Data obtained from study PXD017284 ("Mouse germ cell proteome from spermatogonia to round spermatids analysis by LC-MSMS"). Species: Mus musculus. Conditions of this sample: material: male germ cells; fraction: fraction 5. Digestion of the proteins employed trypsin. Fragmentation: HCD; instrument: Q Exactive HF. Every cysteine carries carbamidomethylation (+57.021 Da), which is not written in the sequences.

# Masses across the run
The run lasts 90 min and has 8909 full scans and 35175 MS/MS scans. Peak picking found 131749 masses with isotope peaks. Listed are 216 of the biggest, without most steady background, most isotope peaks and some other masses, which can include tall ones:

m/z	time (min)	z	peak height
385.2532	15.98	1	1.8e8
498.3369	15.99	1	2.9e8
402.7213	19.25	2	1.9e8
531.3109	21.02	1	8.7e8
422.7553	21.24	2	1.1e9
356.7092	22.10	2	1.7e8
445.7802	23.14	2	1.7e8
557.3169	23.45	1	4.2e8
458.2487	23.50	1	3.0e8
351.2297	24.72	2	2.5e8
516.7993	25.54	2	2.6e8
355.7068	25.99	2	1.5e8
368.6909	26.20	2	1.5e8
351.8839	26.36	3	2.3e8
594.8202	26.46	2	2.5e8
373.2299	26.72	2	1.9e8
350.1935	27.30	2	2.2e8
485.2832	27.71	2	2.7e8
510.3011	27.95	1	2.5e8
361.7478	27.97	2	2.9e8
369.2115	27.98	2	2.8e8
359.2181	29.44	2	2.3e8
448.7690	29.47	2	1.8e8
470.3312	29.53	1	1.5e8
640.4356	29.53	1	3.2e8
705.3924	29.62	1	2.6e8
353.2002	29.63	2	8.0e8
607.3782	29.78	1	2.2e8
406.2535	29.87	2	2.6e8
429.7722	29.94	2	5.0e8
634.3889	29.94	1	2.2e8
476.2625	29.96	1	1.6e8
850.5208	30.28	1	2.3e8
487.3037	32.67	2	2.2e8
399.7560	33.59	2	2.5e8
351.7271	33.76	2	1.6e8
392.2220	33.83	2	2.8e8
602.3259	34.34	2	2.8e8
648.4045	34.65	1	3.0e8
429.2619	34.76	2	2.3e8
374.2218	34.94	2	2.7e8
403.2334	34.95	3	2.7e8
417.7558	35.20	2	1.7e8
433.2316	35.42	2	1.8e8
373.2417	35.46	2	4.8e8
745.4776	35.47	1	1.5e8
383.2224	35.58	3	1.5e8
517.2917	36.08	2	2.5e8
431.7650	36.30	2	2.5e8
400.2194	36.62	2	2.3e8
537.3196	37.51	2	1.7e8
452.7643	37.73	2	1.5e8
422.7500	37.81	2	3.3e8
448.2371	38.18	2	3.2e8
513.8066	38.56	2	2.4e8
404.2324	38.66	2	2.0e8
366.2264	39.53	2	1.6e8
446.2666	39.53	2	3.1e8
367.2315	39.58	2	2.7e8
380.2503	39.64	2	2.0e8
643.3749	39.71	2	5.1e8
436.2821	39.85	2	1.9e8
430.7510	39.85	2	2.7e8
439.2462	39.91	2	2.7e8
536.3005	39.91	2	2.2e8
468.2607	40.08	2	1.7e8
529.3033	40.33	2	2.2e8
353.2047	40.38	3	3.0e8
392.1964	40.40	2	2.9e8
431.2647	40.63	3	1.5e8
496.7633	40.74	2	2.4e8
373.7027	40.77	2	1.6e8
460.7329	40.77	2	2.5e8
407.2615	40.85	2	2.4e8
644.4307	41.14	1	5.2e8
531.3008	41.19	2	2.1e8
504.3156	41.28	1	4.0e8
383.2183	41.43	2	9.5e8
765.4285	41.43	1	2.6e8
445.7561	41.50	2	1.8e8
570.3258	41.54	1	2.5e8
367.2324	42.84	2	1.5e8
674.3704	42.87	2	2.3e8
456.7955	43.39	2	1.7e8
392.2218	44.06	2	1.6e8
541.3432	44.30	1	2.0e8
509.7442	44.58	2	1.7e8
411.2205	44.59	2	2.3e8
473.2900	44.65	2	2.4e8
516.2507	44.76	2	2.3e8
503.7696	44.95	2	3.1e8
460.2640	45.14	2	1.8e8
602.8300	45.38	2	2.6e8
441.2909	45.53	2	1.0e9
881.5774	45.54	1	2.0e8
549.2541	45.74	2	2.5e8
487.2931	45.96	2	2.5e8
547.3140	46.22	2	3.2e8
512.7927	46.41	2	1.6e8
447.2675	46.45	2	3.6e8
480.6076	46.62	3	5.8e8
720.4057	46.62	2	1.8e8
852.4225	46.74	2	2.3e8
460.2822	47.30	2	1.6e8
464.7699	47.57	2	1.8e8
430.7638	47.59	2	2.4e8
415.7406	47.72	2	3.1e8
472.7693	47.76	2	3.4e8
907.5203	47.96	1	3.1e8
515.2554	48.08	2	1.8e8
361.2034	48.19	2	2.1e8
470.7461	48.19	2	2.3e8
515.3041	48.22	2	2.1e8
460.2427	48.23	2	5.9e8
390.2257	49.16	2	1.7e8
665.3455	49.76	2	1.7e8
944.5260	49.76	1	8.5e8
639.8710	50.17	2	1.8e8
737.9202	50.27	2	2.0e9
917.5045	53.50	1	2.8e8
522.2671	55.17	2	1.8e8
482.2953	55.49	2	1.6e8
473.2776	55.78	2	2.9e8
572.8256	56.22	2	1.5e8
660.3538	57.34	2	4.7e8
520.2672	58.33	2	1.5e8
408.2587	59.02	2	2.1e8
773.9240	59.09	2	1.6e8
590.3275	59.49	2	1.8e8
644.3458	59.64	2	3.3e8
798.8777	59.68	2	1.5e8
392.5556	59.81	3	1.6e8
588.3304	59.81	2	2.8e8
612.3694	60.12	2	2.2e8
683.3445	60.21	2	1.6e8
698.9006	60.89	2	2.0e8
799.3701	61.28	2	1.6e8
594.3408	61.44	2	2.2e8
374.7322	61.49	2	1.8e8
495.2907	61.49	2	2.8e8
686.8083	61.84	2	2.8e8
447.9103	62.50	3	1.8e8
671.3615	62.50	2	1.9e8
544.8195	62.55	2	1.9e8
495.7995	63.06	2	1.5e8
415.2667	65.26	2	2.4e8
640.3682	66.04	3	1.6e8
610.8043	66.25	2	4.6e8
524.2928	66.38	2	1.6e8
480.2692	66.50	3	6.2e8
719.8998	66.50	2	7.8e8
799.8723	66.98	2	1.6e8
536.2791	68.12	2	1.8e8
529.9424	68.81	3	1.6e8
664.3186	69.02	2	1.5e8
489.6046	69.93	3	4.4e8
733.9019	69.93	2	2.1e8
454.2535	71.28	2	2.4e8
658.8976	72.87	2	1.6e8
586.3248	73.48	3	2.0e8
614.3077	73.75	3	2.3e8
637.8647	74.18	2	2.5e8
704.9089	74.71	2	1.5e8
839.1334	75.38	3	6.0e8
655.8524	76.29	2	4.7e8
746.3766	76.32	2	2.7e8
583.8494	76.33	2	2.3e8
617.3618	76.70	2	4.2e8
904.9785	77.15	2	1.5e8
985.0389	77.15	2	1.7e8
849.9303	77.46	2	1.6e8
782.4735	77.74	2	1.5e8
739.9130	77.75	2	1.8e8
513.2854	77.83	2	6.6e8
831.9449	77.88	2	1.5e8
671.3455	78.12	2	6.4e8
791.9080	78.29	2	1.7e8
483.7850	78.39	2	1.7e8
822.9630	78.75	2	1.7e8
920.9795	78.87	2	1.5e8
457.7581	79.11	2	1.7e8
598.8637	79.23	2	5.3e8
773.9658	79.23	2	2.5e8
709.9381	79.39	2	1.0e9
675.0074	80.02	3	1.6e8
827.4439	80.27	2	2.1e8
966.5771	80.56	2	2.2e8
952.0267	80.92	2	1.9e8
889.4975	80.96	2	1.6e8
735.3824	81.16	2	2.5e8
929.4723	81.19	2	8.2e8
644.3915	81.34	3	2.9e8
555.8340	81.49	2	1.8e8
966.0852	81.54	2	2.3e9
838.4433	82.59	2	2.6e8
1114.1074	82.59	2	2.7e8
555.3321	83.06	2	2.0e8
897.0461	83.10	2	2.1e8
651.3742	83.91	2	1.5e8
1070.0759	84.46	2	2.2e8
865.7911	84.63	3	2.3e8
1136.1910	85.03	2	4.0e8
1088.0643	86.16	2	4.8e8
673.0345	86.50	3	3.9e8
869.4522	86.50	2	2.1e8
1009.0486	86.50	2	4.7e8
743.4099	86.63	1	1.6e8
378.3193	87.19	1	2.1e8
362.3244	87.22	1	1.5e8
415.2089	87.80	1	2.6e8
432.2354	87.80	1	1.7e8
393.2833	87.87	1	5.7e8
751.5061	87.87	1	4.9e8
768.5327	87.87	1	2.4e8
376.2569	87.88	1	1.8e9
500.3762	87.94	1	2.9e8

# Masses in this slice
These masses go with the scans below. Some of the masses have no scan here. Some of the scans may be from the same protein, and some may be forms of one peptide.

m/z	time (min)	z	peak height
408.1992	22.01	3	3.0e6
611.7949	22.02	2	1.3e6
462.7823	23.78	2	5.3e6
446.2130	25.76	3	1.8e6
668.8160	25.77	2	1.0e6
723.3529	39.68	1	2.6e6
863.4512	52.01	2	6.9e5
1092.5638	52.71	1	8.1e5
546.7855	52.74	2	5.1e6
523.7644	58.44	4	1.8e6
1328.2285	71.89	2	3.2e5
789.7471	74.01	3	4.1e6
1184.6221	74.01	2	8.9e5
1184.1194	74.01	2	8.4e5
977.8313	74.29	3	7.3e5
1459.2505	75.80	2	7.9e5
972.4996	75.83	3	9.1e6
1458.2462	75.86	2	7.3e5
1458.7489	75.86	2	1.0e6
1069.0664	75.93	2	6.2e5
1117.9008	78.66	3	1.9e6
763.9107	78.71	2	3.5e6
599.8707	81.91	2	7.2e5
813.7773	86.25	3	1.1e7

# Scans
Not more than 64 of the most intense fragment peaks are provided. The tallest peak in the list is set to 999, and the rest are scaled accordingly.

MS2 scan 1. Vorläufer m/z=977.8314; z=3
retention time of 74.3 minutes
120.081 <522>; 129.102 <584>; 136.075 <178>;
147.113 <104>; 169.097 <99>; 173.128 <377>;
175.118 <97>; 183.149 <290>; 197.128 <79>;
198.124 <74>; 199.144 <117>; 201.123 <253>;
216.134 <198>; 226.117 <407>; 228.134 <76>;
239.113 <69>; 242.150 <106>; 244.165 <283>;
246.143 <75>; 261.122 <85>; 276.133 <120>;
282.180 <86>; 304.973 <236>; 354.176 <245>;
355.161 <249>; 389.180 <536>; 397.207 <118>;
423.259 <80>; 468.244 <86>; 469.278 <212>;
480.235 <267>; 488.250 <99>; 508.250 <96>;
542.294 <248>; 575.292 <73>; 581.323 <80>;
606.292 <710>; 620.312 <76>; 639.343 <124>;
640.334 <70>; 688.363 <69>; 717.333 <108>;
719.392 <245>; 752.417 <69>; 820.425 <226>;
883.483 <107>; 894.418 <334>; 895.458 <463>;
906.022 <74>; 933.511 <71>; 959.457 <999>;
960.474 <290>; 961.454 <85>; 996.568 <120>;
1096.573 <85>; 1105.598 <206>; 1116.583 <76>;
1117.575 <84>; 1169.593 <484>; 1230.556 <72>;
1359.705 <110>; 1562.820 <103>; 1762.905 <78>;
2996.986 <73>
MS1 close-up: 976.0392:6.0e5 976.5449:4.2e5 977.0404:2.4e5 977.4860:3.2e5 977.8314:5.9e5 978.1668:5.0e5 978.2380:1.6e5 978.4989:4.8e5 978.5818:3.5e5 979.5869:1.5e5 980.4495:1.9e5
Potential peptides:
1. SLSKPQEILTFDFQQPIPQQPM[Oxidation]QSK [90%]
Peaks accounted for: y8 (959.457), y5 (606.292), y1-H2O (129.102), imm F (120.081), y10 (1169.593), y8-CH4SO (895.458), a2 (173.128), y8^2 (480.235), b2 (201.123), int. PQE (355.161), y5-CH4SO (542.294), int. QQP (354.176), y10-CH4SO (1105.598), y2-H2O (216.134), b9 (996.568), b12 (1359.705), y6-NH3 (717.333), b8 (883.483), y1 (147.113), int. PQEI (468.244), int. PQEIL (581.323), b15 (1762.905), y11-H2O^2 (640.334)

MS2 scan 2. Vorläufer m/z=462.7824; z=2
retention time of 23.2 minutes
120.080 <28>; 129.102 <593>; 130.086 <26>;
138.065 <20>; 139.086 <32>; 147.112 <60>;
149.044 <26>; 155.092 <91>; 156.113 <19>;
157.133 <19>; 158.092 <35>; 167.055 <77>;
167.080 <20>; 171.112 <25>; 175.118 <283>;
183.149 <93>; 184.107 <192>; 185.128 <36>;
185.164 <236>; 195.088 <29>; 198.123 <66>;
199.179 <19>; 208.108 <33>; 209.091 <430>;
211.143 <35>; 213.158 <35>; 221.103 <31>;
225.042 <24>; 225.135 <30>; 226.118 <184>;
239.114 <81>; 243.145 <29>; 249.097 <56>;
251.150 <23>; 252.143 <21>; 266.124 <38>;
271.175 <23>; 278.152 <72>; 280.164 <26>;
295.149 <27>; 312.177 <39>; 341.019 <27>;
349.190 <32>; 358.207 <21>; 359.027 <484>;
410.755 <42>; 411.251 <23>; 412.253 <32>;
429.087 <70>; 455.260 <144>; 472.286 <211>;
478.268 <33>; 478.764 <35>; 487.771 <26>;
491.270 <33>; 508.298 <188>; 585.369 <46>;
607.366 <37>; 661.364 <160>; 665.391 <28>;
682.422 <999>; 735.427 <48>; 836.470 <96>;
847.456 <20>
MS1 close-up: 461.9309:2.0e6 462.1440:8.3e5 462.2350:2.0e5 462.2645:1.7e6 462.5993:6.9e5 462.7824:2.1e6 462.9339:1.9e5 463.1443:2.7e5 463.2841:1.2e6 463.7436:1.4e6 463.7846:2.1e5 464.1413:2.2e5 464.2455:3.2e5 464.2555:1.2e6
Potential peptides:
1. NKPIPSLR [99%]
Peaks accounted for: y6 (682.422), y1 (175.118), y4 (472.286), b2-NH3 (226.118), y4-NH3 (455.260), y5 (585.369), y1-NH3 (158.092), b2-H2O (225.135), b2 (243.145), y6-NH3 (665.391), y2-NH3 (271.175), y3-NH3 (358.207)

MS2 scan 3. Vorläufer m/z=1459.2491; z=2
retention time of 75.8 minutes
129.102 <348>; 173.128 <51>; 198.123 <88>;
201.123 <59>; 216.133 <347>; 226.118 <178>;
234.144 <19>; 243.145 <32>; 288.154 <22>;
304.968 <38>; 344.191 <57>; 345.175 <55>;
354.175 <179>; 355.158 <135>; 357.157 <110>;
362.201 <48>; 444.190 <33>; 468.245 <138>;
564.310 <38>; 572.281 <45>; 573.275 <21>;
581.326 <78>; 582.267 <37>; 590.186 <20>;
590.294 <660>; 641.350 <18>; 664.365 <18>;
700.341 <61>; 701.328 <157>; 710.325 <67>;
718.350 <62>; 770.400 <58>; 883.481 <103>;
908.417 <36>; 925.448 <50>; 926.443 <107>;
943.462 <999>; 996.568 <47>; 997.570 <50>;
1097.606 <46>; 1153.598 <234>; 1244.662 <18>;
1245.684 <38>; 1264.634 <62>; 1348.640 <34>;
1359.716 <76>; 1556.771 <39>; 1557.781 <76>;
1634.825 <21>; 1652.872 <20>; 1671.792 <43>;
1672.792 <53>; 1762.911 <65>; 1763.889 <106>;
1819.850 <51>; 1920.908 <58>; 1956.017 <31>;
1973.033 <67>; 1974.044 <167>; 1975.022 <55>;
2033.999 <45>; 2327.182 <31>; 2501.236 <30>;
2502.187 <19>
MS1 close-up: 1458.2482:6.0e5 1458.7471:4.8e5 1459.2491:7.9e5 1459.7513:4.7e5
Potential peptides:
1. SLSKPQEILTFDFQQ[Deamidated]PIPQQPMQSK via the M+1 peak [75%]
2. SLSKPQEILTFDFQ[Deamidated]QPIPQQPMQSK via the M+1 peak [15%]
Peaks accounted for, taking the likeliest candidate: y8 (943.462), y5 (590.294), y1-H2O (129.102), y2-H2O (216.133), y10 (1153.598), int. PQQ (354.175), int. PQ (226.118), y6-NH3 (701.328), int. PQEI (468.245), int. PQE (355.158), int. QPM (357.157), y8-NH3 (926.443), b15 (1763.889), b8 (883.481), int. PQ-CO (198.123), int. PQEIL (581.326), b12 (1359.716), y13 (1557.781), int. PQQPMQ (710.325), y11-H2O (1264.634), y6 (718.350), y6-H2O (700.341), b2 (201.123), y16 (1920.908), b7 (770.400), y3-H2O (344.191), y3-NH3 (345.175), y14 (1672.792), y15 (1819.850), a2 (173.128), y8-H2O (925.448), b9 isotope (997.570), y3 (362.201), b9 (996.568), b10 (1097.606), y17 (2033.999), y5-H2O (572.281), int. PIPQQ (564.310), int. PQQPM (582.267), int. PMQS (444.190), b17-H2O (1956.017), b20 (2327.182), y21 (2501.236), b3 (288.154), b14 (1634.825), y2 (234.144)

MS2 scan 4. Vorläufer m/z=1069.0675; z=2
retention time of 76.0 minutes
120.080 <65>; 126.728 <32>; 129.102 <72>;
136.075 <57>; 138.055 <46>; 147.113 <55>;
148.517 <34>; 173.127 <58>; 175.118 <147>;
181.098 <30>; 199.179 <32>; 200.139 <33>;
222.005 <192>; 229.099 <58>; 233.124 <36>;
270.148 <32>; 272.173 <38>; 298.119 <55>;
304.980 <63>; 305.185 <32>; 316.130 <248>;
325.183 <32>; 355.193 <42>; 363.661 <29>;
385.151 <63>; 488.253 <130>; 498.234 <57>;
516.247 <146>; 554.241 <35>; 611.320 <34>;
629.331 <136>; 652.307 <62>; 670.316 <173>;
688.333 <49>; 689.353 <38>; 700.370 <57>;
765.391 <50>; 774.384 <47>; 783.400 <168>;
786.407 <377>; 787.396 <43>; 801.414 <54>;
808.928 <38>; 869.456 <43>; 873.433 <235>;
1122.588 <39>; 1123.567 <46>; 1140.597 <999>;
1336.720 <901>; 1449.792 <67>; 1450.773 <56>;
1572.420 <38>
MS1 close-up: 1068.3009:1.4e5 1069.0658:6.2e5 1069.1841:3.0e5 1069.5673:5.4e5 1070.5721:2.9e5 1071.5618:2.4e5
Potential peptides:
1. ATPMSSLLPVPGLSPQGQQTK [90%]
Peaks accounted for: y11 (1140.597), y13 (1336.720), y7 (786.407), int. PMS (316.130), y8 (873.433), b7-H2O (670.316), b8-H2O (783.400), int. PMSSL (516.247), int. PMSSLL (629.331), y1-H2O (129.102), y14 (1449.792), int. PM (229.099), y1 (147.113), int. PMS-H2O (298.119), b8 (801.414), b7 (688.333), y11-NH3 (1123.567), y11-H2O (1122.588), y6 (689.353), b3 (270.148)

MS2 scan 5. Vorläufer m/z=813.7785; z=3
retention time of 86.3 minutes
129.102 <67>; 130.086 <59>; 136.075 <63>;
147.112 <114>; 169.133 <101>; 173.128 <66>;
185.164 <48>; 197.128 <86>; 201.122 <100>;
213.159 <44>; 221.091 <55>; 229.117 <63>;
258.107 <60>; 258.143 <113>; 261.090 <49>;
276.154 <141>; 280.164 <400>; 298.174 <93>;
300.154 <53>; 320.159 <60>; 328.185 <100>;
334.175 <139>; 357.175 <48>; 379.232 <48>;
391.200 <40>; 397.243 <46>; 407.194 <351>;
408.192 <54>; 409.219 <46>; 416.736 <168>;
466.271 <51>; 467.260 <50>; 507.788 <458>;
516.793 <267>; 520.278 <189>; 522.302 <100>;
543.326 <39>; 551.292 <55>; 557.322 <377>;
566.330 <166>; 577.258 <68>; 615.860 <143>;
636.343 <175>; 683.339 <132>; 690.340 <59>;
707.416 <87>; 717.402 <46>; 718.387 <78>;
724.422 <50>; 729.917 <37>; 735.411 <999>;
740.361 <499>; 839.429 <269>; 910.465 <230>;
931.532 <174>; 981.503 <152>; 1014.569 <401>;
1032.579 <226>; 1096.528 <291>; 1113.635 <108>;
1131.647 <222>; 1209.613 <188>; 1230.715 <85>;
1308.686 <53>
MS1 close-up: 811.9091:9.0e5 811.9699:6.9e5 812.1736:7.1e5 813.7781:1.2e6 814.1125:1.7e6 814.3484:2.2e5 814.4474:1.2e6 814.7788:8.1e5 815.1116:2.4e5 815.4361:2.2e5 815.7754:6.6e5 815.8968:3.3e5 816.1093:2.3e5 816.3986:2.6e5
Potential peptides:
1. ALSHLNVPVTVVLDAAVGYIMEK [99%]
Peaks accounted for: b7 (735.411), y6 (740.361), b10-H2O^2 (507.788), b10-H2O (1014.569), int. PVT-H2O (280.164), b11-H2O^2 (557.322), y3 (407.194), y10 (1096.528), y7 (839.429), b10^2 (516.793), y8 (910.465), b10 (1032.579), b11 (1131.647), y4 (520.278), y11 (1209.613), b6 (636.343), b9 (931.532), b8^2 (416.736), b11^2 (566.330), y9 (981.503), b12^2 (615.860), y2 (276.154), int. GYI (334.175), y5 (683.339), y1 (147.112), y2-H2O (258.143), b11-H2O (1113.635), int. VP-CO (169.133), b5 (522.302), int. LS (201.122), int. VLD (328.185), int. PVT (298.174), a7 (707.416), int. VP (197.128), b12 (1230.715), b7-NH3 (718.387), y1-H2O (129.102), int. LS-CO (173.128), int. LD (229.117), imm Y (136.075), int. DAA (258.107), int. VGY (320.159), y1-NH3 (130.086), int. GY (221.091), int. YIM (408.192), y12 (1308.686), int. LDA (300.154), b9^2 (466.271), int. ME (261.090), int. VL-CO (185.164), int. DAAV (357.175), b4 (409.219), b7-H2O (717.402), int. VPVT (397.243), int. VL (213.159), b14^2 (729.917)

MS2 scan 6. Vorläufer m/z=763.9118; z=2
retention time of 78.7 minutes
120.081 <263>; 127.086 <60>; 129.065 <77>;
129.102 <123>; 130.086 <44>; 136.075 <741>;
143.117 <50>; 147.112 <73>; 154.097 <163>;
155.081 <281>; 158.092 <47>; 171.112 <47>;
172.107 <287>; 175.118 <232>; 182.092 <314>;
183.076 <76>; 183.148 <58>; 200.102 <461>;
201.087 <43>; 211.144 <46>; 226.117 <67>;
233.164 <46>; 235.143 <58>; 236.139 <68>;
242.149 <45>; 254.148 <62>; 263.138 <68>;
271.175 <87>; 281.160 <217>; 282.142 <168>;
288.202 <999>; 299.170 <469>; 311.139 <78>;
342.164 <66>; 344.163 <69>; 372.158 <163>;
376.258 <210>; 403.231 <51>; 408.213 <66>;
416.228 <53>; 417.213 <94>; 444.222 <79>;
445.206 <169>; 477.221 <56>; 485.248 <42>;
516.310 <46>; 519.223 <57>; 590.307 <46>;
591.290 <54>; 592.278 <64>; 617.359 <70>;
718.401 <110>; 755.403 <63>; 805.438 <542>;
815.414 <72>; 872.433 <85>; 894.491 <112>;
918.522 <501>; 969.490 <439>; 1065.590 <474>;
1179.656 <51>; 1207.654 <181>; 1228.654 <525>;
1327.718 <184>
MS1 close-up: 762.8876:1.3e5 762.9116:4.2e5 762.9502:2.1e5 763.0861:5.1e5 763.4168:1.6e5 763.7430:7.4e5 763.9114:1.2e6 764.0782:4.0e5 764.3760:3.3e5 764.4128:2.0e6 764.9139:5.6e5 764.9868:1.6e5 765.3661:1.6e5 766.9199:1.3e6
Potential peptides:
1. QAVYFLSTTLDLR [99%]
Peaks accounted for: y2 (288.202), imm Y (136.075), y7 (805.438), y10 (1228.654), y8 (918.522), y9 (1065.590), b3 (299.170), b2 (200.102), b2-H2O (182.092), a2 (172.107), imm F (120.081), y1 (175.118), b3-H2O (281.160), y11 (1327.718), b4-NH3 (445.206), b3-NH3 (282.142), y6 (718.401), a3 (271.175), b4-H2O (444.222), int. YF (311.139), b2-NH3 (183.076), y5 (617.359), int. VY (263.138), b5-NH3 (592.278), prec-NH3^2 (755.403), int. VY-CO (235.143), b5-H2O (591.290), y3 (403.231), int. AV-CO (143.117), y1-NH3 (158.092), int. AV (171.112), y4 (516.310)

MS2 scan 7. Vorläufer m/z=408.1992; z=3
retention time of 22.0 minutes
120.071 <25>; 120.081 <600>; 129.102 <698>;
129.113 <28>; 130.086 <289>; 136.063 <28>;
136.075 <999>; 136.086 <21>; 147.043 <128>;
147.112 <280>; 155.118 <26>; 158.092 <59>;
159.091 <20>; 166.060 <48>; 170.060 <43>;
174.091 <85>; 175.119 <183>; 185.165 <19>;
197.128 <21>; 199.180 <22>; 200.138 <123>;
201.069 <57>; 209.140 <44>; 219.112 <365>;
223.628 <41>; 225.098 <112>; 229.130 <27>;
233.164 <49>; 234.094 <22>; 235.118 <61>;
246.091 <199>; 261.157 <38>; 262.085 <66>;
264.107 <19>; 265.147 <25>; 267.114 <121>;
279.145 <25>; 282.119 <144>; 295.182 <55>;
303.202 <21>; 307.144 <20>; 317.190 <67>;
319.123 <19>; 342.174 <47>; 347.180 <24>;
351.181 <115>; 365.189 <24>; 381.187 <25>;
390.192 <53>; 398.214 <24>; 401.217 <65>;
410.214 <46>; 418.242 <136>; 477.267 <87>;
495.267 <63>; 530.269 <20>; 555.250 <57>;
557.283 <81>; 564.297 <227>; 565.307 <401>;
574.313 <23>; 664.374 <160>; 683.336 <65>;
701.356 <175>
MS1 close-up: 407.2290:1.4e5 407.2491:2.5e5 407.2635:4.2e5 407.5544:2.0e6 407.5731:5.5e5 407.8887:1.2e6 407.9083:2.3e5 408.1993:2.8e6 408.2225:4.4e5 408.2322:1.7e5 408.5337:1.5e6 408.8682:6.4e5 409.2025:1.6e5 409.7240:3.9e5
Potential peptides:
1. YMNIHSSSGVK [99%]
Peaks accounted for: imm Y (136.075), y1-H2O (129.102), y1-NH3 (130.086), y1 (147.112), y6 (564.297), y7 (701.356), a2 (267.114), y7^2 (351.181), y5 (477.267), y7-H2O^2 (342.174), y3 (303.202), y10^2 (530.269), int. SSSG (319.123)

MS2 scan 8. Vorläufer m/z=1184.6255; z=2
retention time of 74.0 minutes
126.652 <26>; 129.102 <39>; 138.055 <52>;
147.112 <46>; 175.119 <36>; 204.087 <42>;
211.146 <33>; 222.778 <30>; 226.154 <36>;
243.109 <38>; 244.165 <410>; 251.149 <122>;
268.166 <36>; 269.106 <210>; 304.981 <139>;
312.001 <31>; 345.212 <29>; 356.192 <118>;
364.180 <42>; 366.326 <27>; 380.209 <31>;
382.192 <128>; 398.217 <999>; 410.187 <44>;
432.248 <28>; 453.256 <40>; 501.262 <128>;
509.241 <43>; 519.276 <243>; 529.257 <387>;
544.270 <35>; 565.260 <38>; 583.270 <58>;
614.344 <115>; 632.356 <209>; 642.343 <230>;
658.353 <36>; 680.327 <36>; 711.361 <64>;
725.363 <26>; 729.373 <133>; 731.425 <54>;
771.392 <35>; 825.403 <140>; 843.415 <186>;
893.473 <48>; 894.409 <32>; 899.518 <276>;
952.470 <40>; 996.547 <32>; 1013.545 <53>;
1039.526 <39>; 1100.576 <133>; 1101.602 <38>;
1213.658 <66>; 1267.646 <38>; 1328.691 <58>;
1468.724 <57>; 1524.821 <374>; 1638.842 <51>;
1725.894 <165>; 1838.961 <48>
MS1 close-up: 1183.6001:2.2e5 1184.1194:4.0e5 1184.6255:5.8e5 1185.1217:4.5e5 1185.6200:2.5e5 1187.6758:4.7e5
Potential peptides:
1. FLHMLSNPVDLSNPAVISSTPK via the M+1 peak [90%]
Peaks accounted for: b3 (398.217), y2 (244.165), b4 (529.257), y15 (1524.821), y9 (899.518), y5 (519.276), b5 (642.343), int. HM (269.106), y6 (632.356), b7 (843.415), y17 (1725.894), b7-H2O (825.403), y11 (1100.576), b6 (729.373), y5-H2O (501.262), int. LHM (382.192), int. LH (251.149), y6-H2O (614.344), y12 (1213.658), b6-H2O (711.361), y13 (1328.691), b13 (1468.724), y7 (731.425), y10 (1013.545), y16 (1638.842), y18 (1838.961), y1 (147.112), b9 (1039.526), y1-H2O (129.102), b11 (1267.646), int. PAV (268.166), y2-H2O (226.154), y10-NH3 (996.547), b3-H2O (380.209), y3 (345.212), y4 (432.248)

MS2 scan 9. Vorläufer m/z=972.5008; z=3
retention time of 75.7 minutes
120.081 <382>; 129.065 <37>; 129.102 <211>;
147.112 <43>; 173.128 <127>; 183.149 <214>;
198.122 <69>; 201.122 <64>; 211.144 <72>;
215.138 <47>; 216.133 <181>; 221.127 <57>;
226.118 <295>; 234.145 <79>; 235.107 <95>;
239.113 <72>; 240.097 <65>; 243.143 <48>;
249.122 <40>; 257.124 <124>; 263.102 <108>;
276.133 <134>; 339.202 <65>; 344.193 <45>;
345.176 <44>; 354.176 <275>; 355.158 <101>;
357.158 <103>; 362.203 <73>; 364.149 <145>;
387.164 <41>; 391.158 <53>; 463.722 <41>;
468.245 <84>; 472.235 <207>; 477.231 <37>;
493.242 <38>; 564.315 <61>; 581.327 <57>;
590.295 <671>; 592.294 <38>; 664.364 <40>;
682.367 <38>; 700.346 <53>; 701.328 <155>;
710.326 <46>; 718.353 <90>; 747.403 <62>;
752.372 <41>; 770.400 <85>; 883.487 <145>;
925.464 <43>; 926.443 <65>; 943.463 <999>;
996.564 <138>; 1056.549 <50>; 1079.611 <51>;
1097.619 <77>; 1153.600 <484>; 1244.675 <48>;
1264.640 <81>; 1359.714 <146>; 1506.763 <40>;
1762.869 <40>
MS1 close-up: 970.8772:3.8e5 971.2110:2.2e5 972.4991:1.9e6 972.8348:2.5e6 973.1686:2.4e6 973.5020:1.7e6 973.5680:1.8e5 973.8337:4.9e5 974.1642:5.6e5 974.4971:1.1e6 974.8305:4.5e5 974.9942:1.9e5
Compared with scan 1, this peptide measures about 15.99 Da lighter. Shared peaks include that scan's b2, b8, b9, b12 and y1. Moved by the same mass, divided by the ion's charge: that scan's y5 to 590.295, y8 to 943.463, y8^2 to 472.235, y10 to 1153.600.
Potential peptides:
1. SLSKPQEILTFDFQQPIPQQPMQSK [99%]
Peaks accounted for: y8 (943.463), y5 (590.295), y10 (1153.600), imm F (120.081), int. PQ (226.118), int. QQP (354.176), int. PI-CO (183.149), y1-H2O (129.102), y8^2 (472.235), y2-H2O (216.133), y6-NH3 (701.328), b12 (1359.714), int. TFD (364.149), b8 (883.487), b9 (996.564), int. FQ (276.133), a2 (173.128), int. QQ (257.124), int. FD (263.102), int. QPM (357.158), int. PQE (355.158), int. FD-CO (235.107), y6 (718.353), b7 (770.400), int. PQEI (468.245), y11-NH3 (1264.640), y2 (234.145), b10 (1097.619), y3 (362.203), int. PI (211.144), int. PQ-CO (198.122), y8-NH3 (926.443), int. QPI (339.202), b2 (201.122), int. PIPQQ (564.315), int. TF-CO (221.127), int. PQEIL (581.327), int. DFQ (391.158), y6-H2O (700.346), b10-H2O (1079.611), y9 (1056.549), b11 (1244.675), int. LT (215.138), int. PQQPMQ (710.326), y3-H2O (344.193), y3-NH3 (345.176), y8-H2O (925.464), y1 (147.112), y8-NH3^2 (463.722), int. TF (249.122), b13 (1506.763), y4 (493.242), int. LTFD (477.231)

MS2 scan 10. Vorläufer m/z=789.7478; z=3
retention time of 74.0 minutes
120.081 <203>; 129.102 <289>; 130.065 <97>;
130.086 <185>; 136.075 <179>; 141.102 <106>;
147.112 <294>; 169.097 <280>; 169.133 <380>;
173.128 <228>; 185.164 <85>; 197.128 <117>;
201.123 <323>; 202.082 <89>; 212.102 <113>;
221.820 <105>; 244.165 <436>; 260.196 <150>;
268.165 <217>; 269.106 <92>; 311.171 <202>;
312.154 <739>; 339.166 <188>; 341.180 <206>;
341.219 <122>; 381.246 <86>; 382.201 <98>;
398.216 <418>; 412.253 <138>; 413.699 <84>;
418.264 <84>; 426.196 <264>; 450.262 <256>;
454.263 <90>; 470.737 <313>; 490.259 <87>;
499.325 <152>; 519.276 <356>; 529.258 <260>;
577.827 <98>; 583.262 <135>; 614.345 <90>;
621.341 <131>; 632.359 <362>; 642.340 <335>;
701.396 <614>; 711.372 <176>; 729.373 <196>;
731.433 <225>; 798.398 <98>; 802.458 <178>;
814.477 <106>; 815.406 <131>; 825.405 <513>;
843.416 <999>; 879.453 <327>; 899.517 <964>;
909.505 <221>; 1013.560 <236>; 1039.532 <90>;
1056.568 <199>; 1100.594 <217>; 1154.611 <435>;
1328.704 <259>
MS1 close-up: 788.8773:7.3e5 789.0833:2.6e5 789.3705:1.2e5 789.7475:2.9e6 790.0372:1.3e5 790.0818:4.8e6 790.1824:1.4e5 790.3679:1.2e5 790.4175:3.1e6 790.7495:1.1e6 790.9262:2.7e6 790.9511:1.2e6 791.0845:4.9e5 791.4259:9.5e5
Potential peptides:
1. FLHMLSNPVDLSNPAVISSTPK [99%]
Peaks accounted for: b7 (843.416), y9 (899.517), int. PVD (312.154), b7-H2O (825.405), y2 (244.165), b3 (398.216), int. PV-CO (169.133), y6 (632.359), y5 (519.276), b5 (642.340), int. LS (201.123), b8^2 (470.737), y1 (147.112), y1-H2O (129.102), int. PA (169.097), int. NPVD (426.196), b4 (529.258), y13 (1328.704), y9^2 (450.262), y10 (1013.560), int. LS-CO (173.128), y7 (731.433), y11 (1100.594), int. PAV (268.165), imm F (120.081), int. NPV (311.171), b6 (729.373), y1-NH3 (130.086), y8 (802.458), int. PV (197.128), int. NP (212.102), int. PA-CO (141.102), int. HM (269.106), b9 (1039.532), y6-H2O (614.345), int. SN (202.082), int. PAVI (381.246), b7-NH3^2 (413.699)

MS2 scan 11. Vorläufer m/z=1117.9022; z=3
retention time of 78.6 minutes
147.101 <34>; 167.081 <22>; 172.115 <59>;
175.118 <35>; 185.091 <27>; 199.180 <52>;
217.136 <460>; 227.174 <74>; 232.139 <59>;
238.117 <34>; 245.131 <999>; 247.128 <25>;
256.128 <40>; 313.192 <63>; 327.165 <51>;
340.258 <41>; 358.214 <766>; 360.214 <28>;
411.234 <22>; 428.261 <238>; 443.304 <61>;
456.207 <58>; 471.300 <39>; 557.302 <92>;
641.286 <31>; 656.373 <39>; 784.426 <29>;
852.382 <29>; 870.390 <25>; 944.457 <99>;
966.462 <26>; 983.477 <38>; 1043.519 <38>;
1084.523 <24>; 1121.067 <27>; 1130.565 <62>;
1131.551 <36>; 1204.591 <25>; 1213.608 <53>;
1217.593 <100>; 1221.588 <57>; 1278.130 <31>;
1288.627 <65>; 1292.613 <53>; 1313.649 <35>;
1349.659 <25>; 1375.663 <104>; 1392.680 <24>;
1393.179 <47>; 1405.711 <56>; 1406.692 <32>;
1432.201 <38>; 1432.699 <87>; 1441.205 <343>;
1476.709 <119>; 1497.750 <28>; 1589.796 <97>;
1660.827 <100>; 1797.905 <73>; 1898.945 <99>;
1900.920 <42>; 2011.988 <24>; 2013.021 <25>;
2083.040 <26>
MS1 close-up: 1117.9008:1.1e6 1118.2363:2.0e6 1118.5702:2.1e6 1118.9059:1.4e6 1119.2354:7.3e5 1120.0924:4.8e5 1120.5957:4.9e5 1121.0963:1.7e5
Potential peptides:
1. MLLLPSAAEGQGTAITHALTSASSVCQVEPVGR [99%]
Peaks accounted for: b2 (245.131), b3 (358.214), a2 (217.136), y29^2 (1441.205), y4 (428.261), y14 (1476.709), y13 (1375.663), y16 (1660.827), y11 (1217.593), y18 (1898.945), y8 (944.457), y15 (1589.796), y5 (557.302), y29-NH3^2 (1432.699), int. LL (227.174), y17 (1797.905), y12 (1288.627), y10 (1130.565), a4 (443.304), y2 (232.139), int. PSAAE (456.207), y24^2 (1213.608), int. LL-CO (199.180), int. PSAA (327.165), y28^2 isotope (1393.179), int. LLL (340.258), int. PSA (256.128), b4 (471.300), y6 (656.373), y9 (1043.519), y29-H2O^2 (1432.201), y26^2 (1313.649), y1 (175.118), int. PSA-H2O (238.117), y25^2 (1278.130), y7 (784.426), y30^2 (1497.750), int. PS (185.091), y22^2 (1121.067), y20 (2083.040), y24-H2O^2 (1204.591), y28^2 (1392.680), y4-NH3 (411.234), int. PS-H2O (167.081)

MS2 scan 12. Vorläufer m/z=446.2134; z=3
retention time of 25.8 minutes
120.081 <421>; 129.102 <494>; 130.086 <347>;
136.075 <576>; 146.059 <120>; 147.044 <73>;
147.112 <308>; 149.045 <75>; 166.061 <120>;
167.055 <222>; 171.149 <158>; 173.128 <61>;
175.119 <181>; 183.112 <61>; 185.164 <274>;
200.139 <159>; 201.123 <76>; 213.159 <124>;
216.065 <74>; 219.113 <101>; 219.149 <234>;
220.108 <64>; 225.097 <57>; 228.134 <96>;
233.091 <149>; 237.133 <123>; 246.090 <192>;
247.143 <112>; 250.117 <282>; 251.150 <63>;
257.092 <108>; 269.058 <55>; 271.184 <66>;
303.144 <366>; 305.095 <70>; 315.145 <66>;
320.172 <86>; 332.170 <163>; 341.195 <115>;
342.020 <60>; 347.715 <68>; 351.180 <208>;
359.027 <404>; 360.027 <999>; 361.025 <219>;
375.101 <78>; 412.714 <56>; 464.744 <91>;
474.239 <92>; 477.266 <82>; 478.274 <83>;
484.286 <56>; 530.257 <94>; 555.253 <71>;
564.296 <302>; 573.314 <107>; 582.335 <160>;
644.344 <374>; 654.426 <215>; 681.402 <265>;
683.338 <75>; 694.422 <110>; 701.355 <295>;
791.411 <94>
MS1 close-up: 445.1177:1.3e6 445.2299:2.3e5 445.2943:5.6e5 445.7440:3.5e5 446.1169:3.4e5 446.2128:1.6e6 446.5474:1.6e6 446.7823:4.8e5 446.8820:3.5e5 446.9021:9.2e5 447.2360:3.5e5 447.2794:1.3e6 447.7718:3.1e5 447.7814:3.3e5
Against scan 7, the neutral mass is about 114.04 Da heavier. Shared peaks include scan 7's y1, y5, y6, y7 and y7^2.
Potential peptides:
1. NYMNIHSSSGVK [99%]
Peaks accounted for: imm Y (136.075), y1-H2O (129.102), y1-NH3 (130.086), y1 (147.112), y6 (564.296), y7 (701.355), a2 (250.117), y7^2 (351.180), y9^2 (464.744), y5 (477.266), y7-H2O (683.338)

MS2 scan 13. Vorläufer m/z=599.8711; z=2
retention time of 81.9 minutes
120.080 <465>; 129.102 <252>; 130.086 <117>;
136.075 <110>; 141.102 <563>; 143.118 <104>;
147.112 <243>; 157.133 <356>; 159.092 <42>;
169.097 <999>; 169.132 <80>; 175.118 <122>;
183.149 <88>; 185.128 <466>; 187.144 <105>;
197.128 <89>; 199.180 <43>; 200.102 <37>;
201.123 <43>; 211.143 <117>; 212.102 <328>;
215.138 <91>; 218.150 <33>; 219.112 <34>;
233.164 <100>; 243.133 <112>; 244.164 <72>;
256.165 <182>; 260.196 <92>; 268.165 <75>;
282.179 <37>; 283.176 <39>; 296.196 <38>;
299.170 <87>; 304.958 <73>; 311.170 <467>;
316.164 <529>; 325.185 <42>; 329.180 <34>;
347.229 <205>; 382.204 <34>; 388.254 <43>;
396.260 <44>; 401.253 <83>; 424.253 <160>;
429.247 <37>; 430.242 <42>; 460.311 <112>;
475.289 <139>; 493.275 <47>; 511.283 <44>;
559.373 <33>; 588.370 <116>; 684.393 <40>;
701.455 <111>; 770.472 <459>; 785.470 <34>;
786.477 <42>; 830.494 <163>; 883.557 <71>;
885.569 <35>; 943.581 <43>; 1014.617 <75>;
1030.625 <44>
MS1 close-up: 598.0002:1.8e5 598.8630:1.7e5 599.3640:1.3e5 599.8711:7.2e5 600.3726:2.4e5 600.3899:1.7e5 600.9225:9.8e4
Potential peptides:
1. LAALELLSGLAK [99%]
Peaks accounted for: b2 (185.128), a2 (157.133), y1-H2O (129.102), y1 (147.112), b3 (256.165), y8 (830.494), y5 (475.289), y1-NH3 (130.086), y6 (588.370), y7 (701.455), y10 (1014.617), y4 (388.254), y2-NH3 (201.123), y9 (943.581), int. SGLA (329.180), y2 (218.150)

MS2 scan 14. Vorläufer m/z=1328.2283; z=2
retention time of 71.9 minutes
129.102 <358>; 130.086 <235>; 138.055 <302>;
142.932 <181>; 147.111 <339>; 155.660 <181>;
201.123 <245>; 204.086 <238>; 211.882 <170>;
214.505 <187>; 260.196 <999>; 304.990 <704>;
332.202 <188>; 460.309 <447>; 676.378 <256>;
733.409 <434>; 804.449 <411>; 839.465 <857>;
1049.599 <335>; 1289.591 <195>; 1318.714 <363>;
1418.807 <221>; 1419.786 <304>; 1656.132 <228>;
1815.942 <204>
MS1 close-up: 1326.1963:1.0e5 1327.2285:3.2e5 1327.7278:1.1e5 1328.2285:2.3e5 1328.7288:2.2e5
Potential peptides:
1. EVANAVVRPLGQALGTSSVAGSESLLK via the M+2 peak [90%]
Peaks accounted for: y2 (260.196), b8 (839.465), y4 (460.309), y7 (733.409), y8 (804.449), prec-NH3^2 (1318.714), y1-H2O (129.102), y1 (147.111), b10 (1049.599), y15 (1419.786), y6 (676.378), a2 (201.123), y1-NH3 (130.086), b14 (1418.807)

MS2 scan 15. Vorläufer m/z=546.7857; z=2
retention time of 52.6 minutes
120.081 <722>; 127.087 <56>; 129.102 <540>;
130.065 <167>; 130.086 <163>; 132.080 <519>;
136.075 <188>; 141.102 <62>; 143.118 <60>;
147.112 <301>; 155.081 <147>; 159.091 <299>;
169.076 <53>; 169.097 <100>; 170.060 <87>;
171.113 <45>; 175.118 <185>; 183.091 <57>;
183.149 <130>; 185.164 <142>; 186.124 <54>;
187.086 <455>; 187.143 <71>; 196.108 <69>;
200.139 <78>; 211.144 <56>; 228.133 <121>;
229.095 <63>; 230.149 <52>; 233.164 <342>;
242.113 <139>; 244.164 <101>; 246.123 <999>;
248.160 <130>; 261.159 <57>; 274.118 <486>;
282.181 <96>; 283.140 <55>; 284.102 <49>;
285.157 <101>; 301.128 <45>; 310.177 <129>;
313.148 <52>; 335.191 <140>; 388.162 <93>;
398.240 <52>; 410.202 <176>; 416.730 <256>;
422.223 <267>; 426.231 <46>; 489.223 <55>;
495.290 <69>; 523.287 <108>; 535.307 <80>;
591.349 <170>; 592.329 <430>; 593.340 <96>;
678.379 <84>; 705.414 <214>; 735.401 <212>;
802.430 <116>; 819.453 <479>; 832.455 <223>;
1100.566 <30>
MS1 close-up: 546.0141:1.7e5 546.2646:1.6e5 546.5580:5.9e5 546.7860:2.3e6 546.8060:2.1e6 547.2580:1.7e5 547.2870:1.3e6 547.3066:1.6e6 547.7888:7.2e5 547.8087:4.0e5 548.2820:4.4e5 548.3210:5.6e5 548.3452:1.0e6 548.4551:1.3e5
Potential peptides:
1. SWNLGLSSTK [99%]
Peaks accounted for: a2 (246.123), y1-H2O (129.102), b2 (274.118), y8 (819.453), y6 (592.329), y1 (147.112), imm W (159.091), y4 (422.223), y7 (705.414), y1-NH3 (130.086), y3 (335.191), y2 (248.160), y8-NH3 (802.430), int. NLG (285.157), b3 (388.162), y5 (535.307), int. NLGL (398.240), y2-H2O (230.149)
Looks chimeric with: LFPGSPAIYK/2 at m/z 546.81, with b2 (261.159), y2 (310.177), y5 (591.349), y6 (678.379), y7 (735.401), y8 (832.455)

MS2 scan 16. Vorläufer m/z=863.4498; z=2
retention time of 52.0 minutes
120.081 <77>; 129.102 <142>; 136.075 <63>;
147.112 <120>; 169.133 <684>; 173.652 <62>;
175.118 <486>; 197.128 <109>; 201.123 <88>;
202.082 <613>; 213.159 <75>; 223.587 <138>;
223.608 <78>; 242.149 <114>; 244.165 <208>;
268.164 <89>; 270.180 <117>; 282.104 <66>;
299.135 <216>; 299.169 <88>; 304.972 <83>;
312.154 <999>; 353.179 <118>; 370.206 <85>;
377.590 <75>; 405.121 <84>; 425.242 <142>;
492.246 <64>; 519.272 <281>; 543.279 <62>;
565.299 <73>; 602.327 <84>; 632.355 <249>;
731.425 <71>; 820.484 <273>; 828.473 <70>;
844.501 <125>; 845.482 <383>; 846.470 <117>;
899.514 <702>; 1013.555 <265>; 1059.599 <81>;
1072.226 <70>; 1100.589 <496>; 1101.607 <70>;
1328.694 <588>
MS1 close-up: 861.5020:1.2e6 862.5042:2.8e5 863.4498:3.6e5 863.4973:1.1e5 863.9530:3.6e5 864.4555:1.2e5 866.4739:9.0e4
Against scan 10, the neutral mass is about 641.34 Da lighter. Recurring here: scan 10's y2, y5, y6, y7, y9, y10, y11 and y13. Moved by the same mass: scan 10's b7 to 202.082 (b2 here).
Potential peptides:
1. SNPVDLSNPAVISSTPK [99%]
Peaks accounted for: int. PVD (312.154), y9 (899.514), int. PV-CO (169.133), b2 (202.082), y13 (1328.694), y11 (1100.589), y5 (519.272), y10 (1013.555), y6 (632.355), b3 (299.135), y2 (244.165), y1-H2O (129.102), y1 (147.112), int. PV (197.128), int. PAV (268.164), int. LS (201.123), int. VI (213.159), y7 (731.425), b3-NH3 (282.104)

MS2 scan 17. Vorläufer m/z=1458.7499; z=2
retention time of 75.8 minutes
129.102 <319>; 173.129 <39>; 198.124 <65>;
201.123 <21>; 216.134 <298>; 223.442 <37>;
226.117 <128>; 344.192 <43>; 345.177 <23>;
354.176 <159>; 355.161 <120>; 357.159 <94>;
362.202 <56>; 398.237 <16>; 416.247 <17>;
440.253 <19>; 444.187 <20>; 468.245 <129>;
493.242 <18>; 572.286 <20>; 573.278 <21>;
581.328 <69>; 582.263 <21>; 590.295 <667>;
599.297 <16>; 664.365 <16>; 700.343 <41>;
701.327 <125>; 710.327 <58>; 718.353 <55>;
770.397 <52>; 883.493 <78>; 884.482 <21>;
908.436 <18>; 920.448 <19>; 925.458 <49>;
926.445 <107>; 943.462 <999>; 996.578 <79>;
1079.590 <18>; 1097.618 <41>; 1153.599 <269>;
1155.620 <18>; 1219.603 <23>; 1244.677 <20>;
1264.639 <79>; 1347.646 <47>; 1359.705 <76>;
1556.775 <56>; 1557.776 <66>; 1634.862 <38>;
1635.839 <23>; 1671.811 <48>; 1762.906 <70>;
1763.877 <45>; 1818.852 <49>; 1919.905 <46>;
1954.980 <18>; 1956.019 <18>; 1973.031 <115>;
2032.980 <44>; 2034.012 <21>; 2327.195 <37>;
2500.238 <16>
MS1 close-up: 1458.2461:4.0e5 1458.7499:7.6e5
Potential peptides:
1. SLSKPQEILTFDFQQPIPQQPMQSK via the M+1 peak [99%]
Peaks accounted for: y8 (943.462), y5 (590.295), y1-H2O (129.102), y2-H2O (216.134), y10 (1153.599), int. QQP (354.176), int. PQEI (468.245), int. PQ (226.117), y6-NH3 (701.327), int. PQE (355.161), b17 (1973.031), y8-NH3 (926.445), int. QPM (357.159), y11-NH3 (1264.639), b9 (996.578), b8 (883.493), b12 (1359.705), b15 (1762.906), int. PQEIL (581.328), y13 isotope (1557.776), int. PQ-CO (198.124), int. PQQPMQ (710.327), y3 (362.202), y13 (1556.775), y6 (718.353), b7 (770.397), y8-H2O (925.458), y15 (1818.852), y14 (1671.811), y16 (1919.905), y17 (2032.980), y3-H2O (344.192), y6-H2O (700.343), b10 (1097.618), a2 (173.129), b14 (1634.862), y3-NH3 (345.177), y5-NH3 (573.278), b2 (201.123), b11 (1244.677), int. PMQS (444.187), y5-H2O (572.286), b10-H2O (1079.590), b17-NH3 (1956.019), y4 (493.242), b4 (416.247), y21 (2500.238), b4-H2O (398.237)

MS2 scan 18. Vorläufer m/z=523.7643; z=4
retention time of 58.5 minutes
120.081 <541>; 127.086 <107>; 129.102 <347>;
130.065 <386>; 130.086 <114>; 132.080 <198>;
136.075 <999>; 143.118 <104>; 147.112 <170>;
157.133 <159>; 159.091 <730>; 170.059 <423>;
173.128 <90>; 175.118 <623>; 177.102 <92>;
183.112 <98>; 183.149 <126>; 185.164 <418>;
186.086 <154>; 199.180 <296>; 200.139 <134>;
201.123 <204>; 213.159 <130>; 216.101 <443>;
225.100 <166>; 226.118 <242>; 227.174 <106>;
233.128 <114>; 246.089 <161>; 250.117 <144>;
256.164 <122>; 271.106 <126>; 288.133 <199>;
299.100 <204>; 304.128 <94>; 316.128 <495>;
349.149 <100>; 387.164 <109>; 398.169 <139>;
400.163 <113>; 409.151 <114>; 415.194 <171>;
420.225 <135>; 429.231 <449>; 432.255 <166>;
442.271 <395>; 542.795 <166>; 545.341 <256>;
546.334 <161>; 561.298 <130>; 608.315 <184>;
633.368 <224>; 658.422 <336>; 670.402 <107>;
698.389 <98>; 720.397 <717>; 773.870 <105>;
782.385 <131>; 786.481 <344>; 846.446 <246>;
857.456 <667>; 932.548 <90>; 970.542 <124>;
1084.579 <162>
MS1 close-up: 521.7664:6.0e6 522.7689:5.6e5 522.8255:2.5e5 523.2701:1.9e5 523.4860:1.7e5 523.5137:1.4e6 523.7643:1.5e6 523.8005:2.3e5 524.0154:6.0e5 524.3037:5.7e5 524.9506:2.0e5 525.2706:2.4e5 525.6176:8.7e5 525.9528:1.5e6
Potential peptides:
1. WEVIANYMNIHSSSGVKR via the M+1 peak [99%]
Peaks accounted for: imm Y (136.075), imm W (159.091), y7 (720.397), y8 (857.456), y1 (175.118), b2 (316.128), y8^2 (429.231), int. VI-CO (185.164), y4-NH3 (442.271), y6 (633.368), a2 (288.133), y11^2 (608.315), b3 (415.194), y10^2 (542.795), y10 (1084.579), y5 (546.334), int. MN (246.089), int. AN (186.086), y8-H2O^2 (420.225), y14^2 (782.385), int. VI (213.159), y9 (970.542), int. NYM (409.151), y14-NH3^2 (773.870), int. ANY (349.149)

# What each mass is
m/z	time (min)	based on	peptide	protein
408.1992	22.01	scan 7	YMNIHSSSGVK	Dnajc2
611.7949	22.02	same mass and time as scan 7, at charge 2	YMNIHSSSGVK	Dnajc2
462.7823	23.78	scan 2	NKPIPSLR	Larp7
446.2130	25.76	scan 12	NYMNIHSSSGVK	Dnajc2
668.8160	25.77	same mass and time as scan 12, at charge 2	NYMNIHSSSGVK	Dnajc2
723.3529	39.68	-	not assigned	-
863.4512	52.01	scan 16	SNPVDLSNPAVISSTPK	Ralgapb
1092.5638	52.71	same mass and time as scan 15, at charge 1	SWNLGLSSTK	Igf2r
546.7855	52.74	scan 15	SWNLGLSSTK	Igf2r
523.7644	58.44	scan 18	WEVIANYMNIHSSSGVKR via the M+1 peak	Dnajc2
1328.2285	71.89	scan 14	EVANAVVRPLGQALGTSSVAGSESLLK via the M+2 peak	Ralgapb
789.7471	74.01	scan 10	FLHMLSNPVDLSNPAVISSTPK	Ralgapb
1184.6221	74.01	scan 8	FLHMLSNPVDLSNPAVISSTPK via the M+1 peak	Ralgapb
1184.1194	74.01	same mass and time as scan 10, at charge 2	FLHMLSNPVDLSNPAVISSTPK	Ralgapb
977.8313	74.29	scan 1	SLSKPQEILTFDFQQPIPQQPM[Oxidation]QSK	Prmt7
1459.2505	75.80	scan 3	SLSKPQEILTFDFQQ[Deamidated]PIPQQPMQSK via the M+1 peak (uncertain)	Prmt7
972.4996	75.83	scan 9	SLSKPQEILTFDFQQPIPQQPMQSK	Prmt7
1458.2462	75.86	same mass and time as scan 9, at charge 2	SLSKPQEILTFDFQQPIPQQPMQSK	Prmt7
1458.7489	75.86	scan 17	SLSKPQEILTFDFQQPIPQQPMQSK via the M+1 peak	Prmt7
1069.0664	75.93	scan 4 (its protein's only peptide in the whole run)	ATPMSSLLPVPGLSPQGQQTK	Arid3b (rests on one peptide)
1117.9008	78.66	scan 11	MLLLPSAAEGQGTAITHALTSASSVCQVEPVGR	Dnajc2
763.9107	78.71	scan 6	QAVYFLSTTLDLR	Prmt7
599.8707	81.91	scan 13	LAALELLSGLAK	Ralgapb
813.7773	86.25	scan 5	ALSHLNVPVTVVLDAAVGYIMEK	Eif2b1

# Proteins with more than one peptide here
- Scans 1, 3, 6, 9 and 17: 2 peptides of Protein arginine N-methyltransferase 7 (Prmt7, Q922X9). These scans cover residues 573-597 and 647-659 of its 692 residues.
- Scans 7, 11, 12 and 18: 4 peptides of DnaJ homolog subfamily C member 2 (Dnajc2, P54103). These scans cover residues 1-33 and 477-494 of its 621 residues.
- Scans 8, 10, 13, 14 and 16: 4 peptides of Ral GTPase-activating protein subunit beta (Ralgapb, Q8BQZ4). These scans cover residues 32-58, 286-307 and 771-782 of its 1484 residues.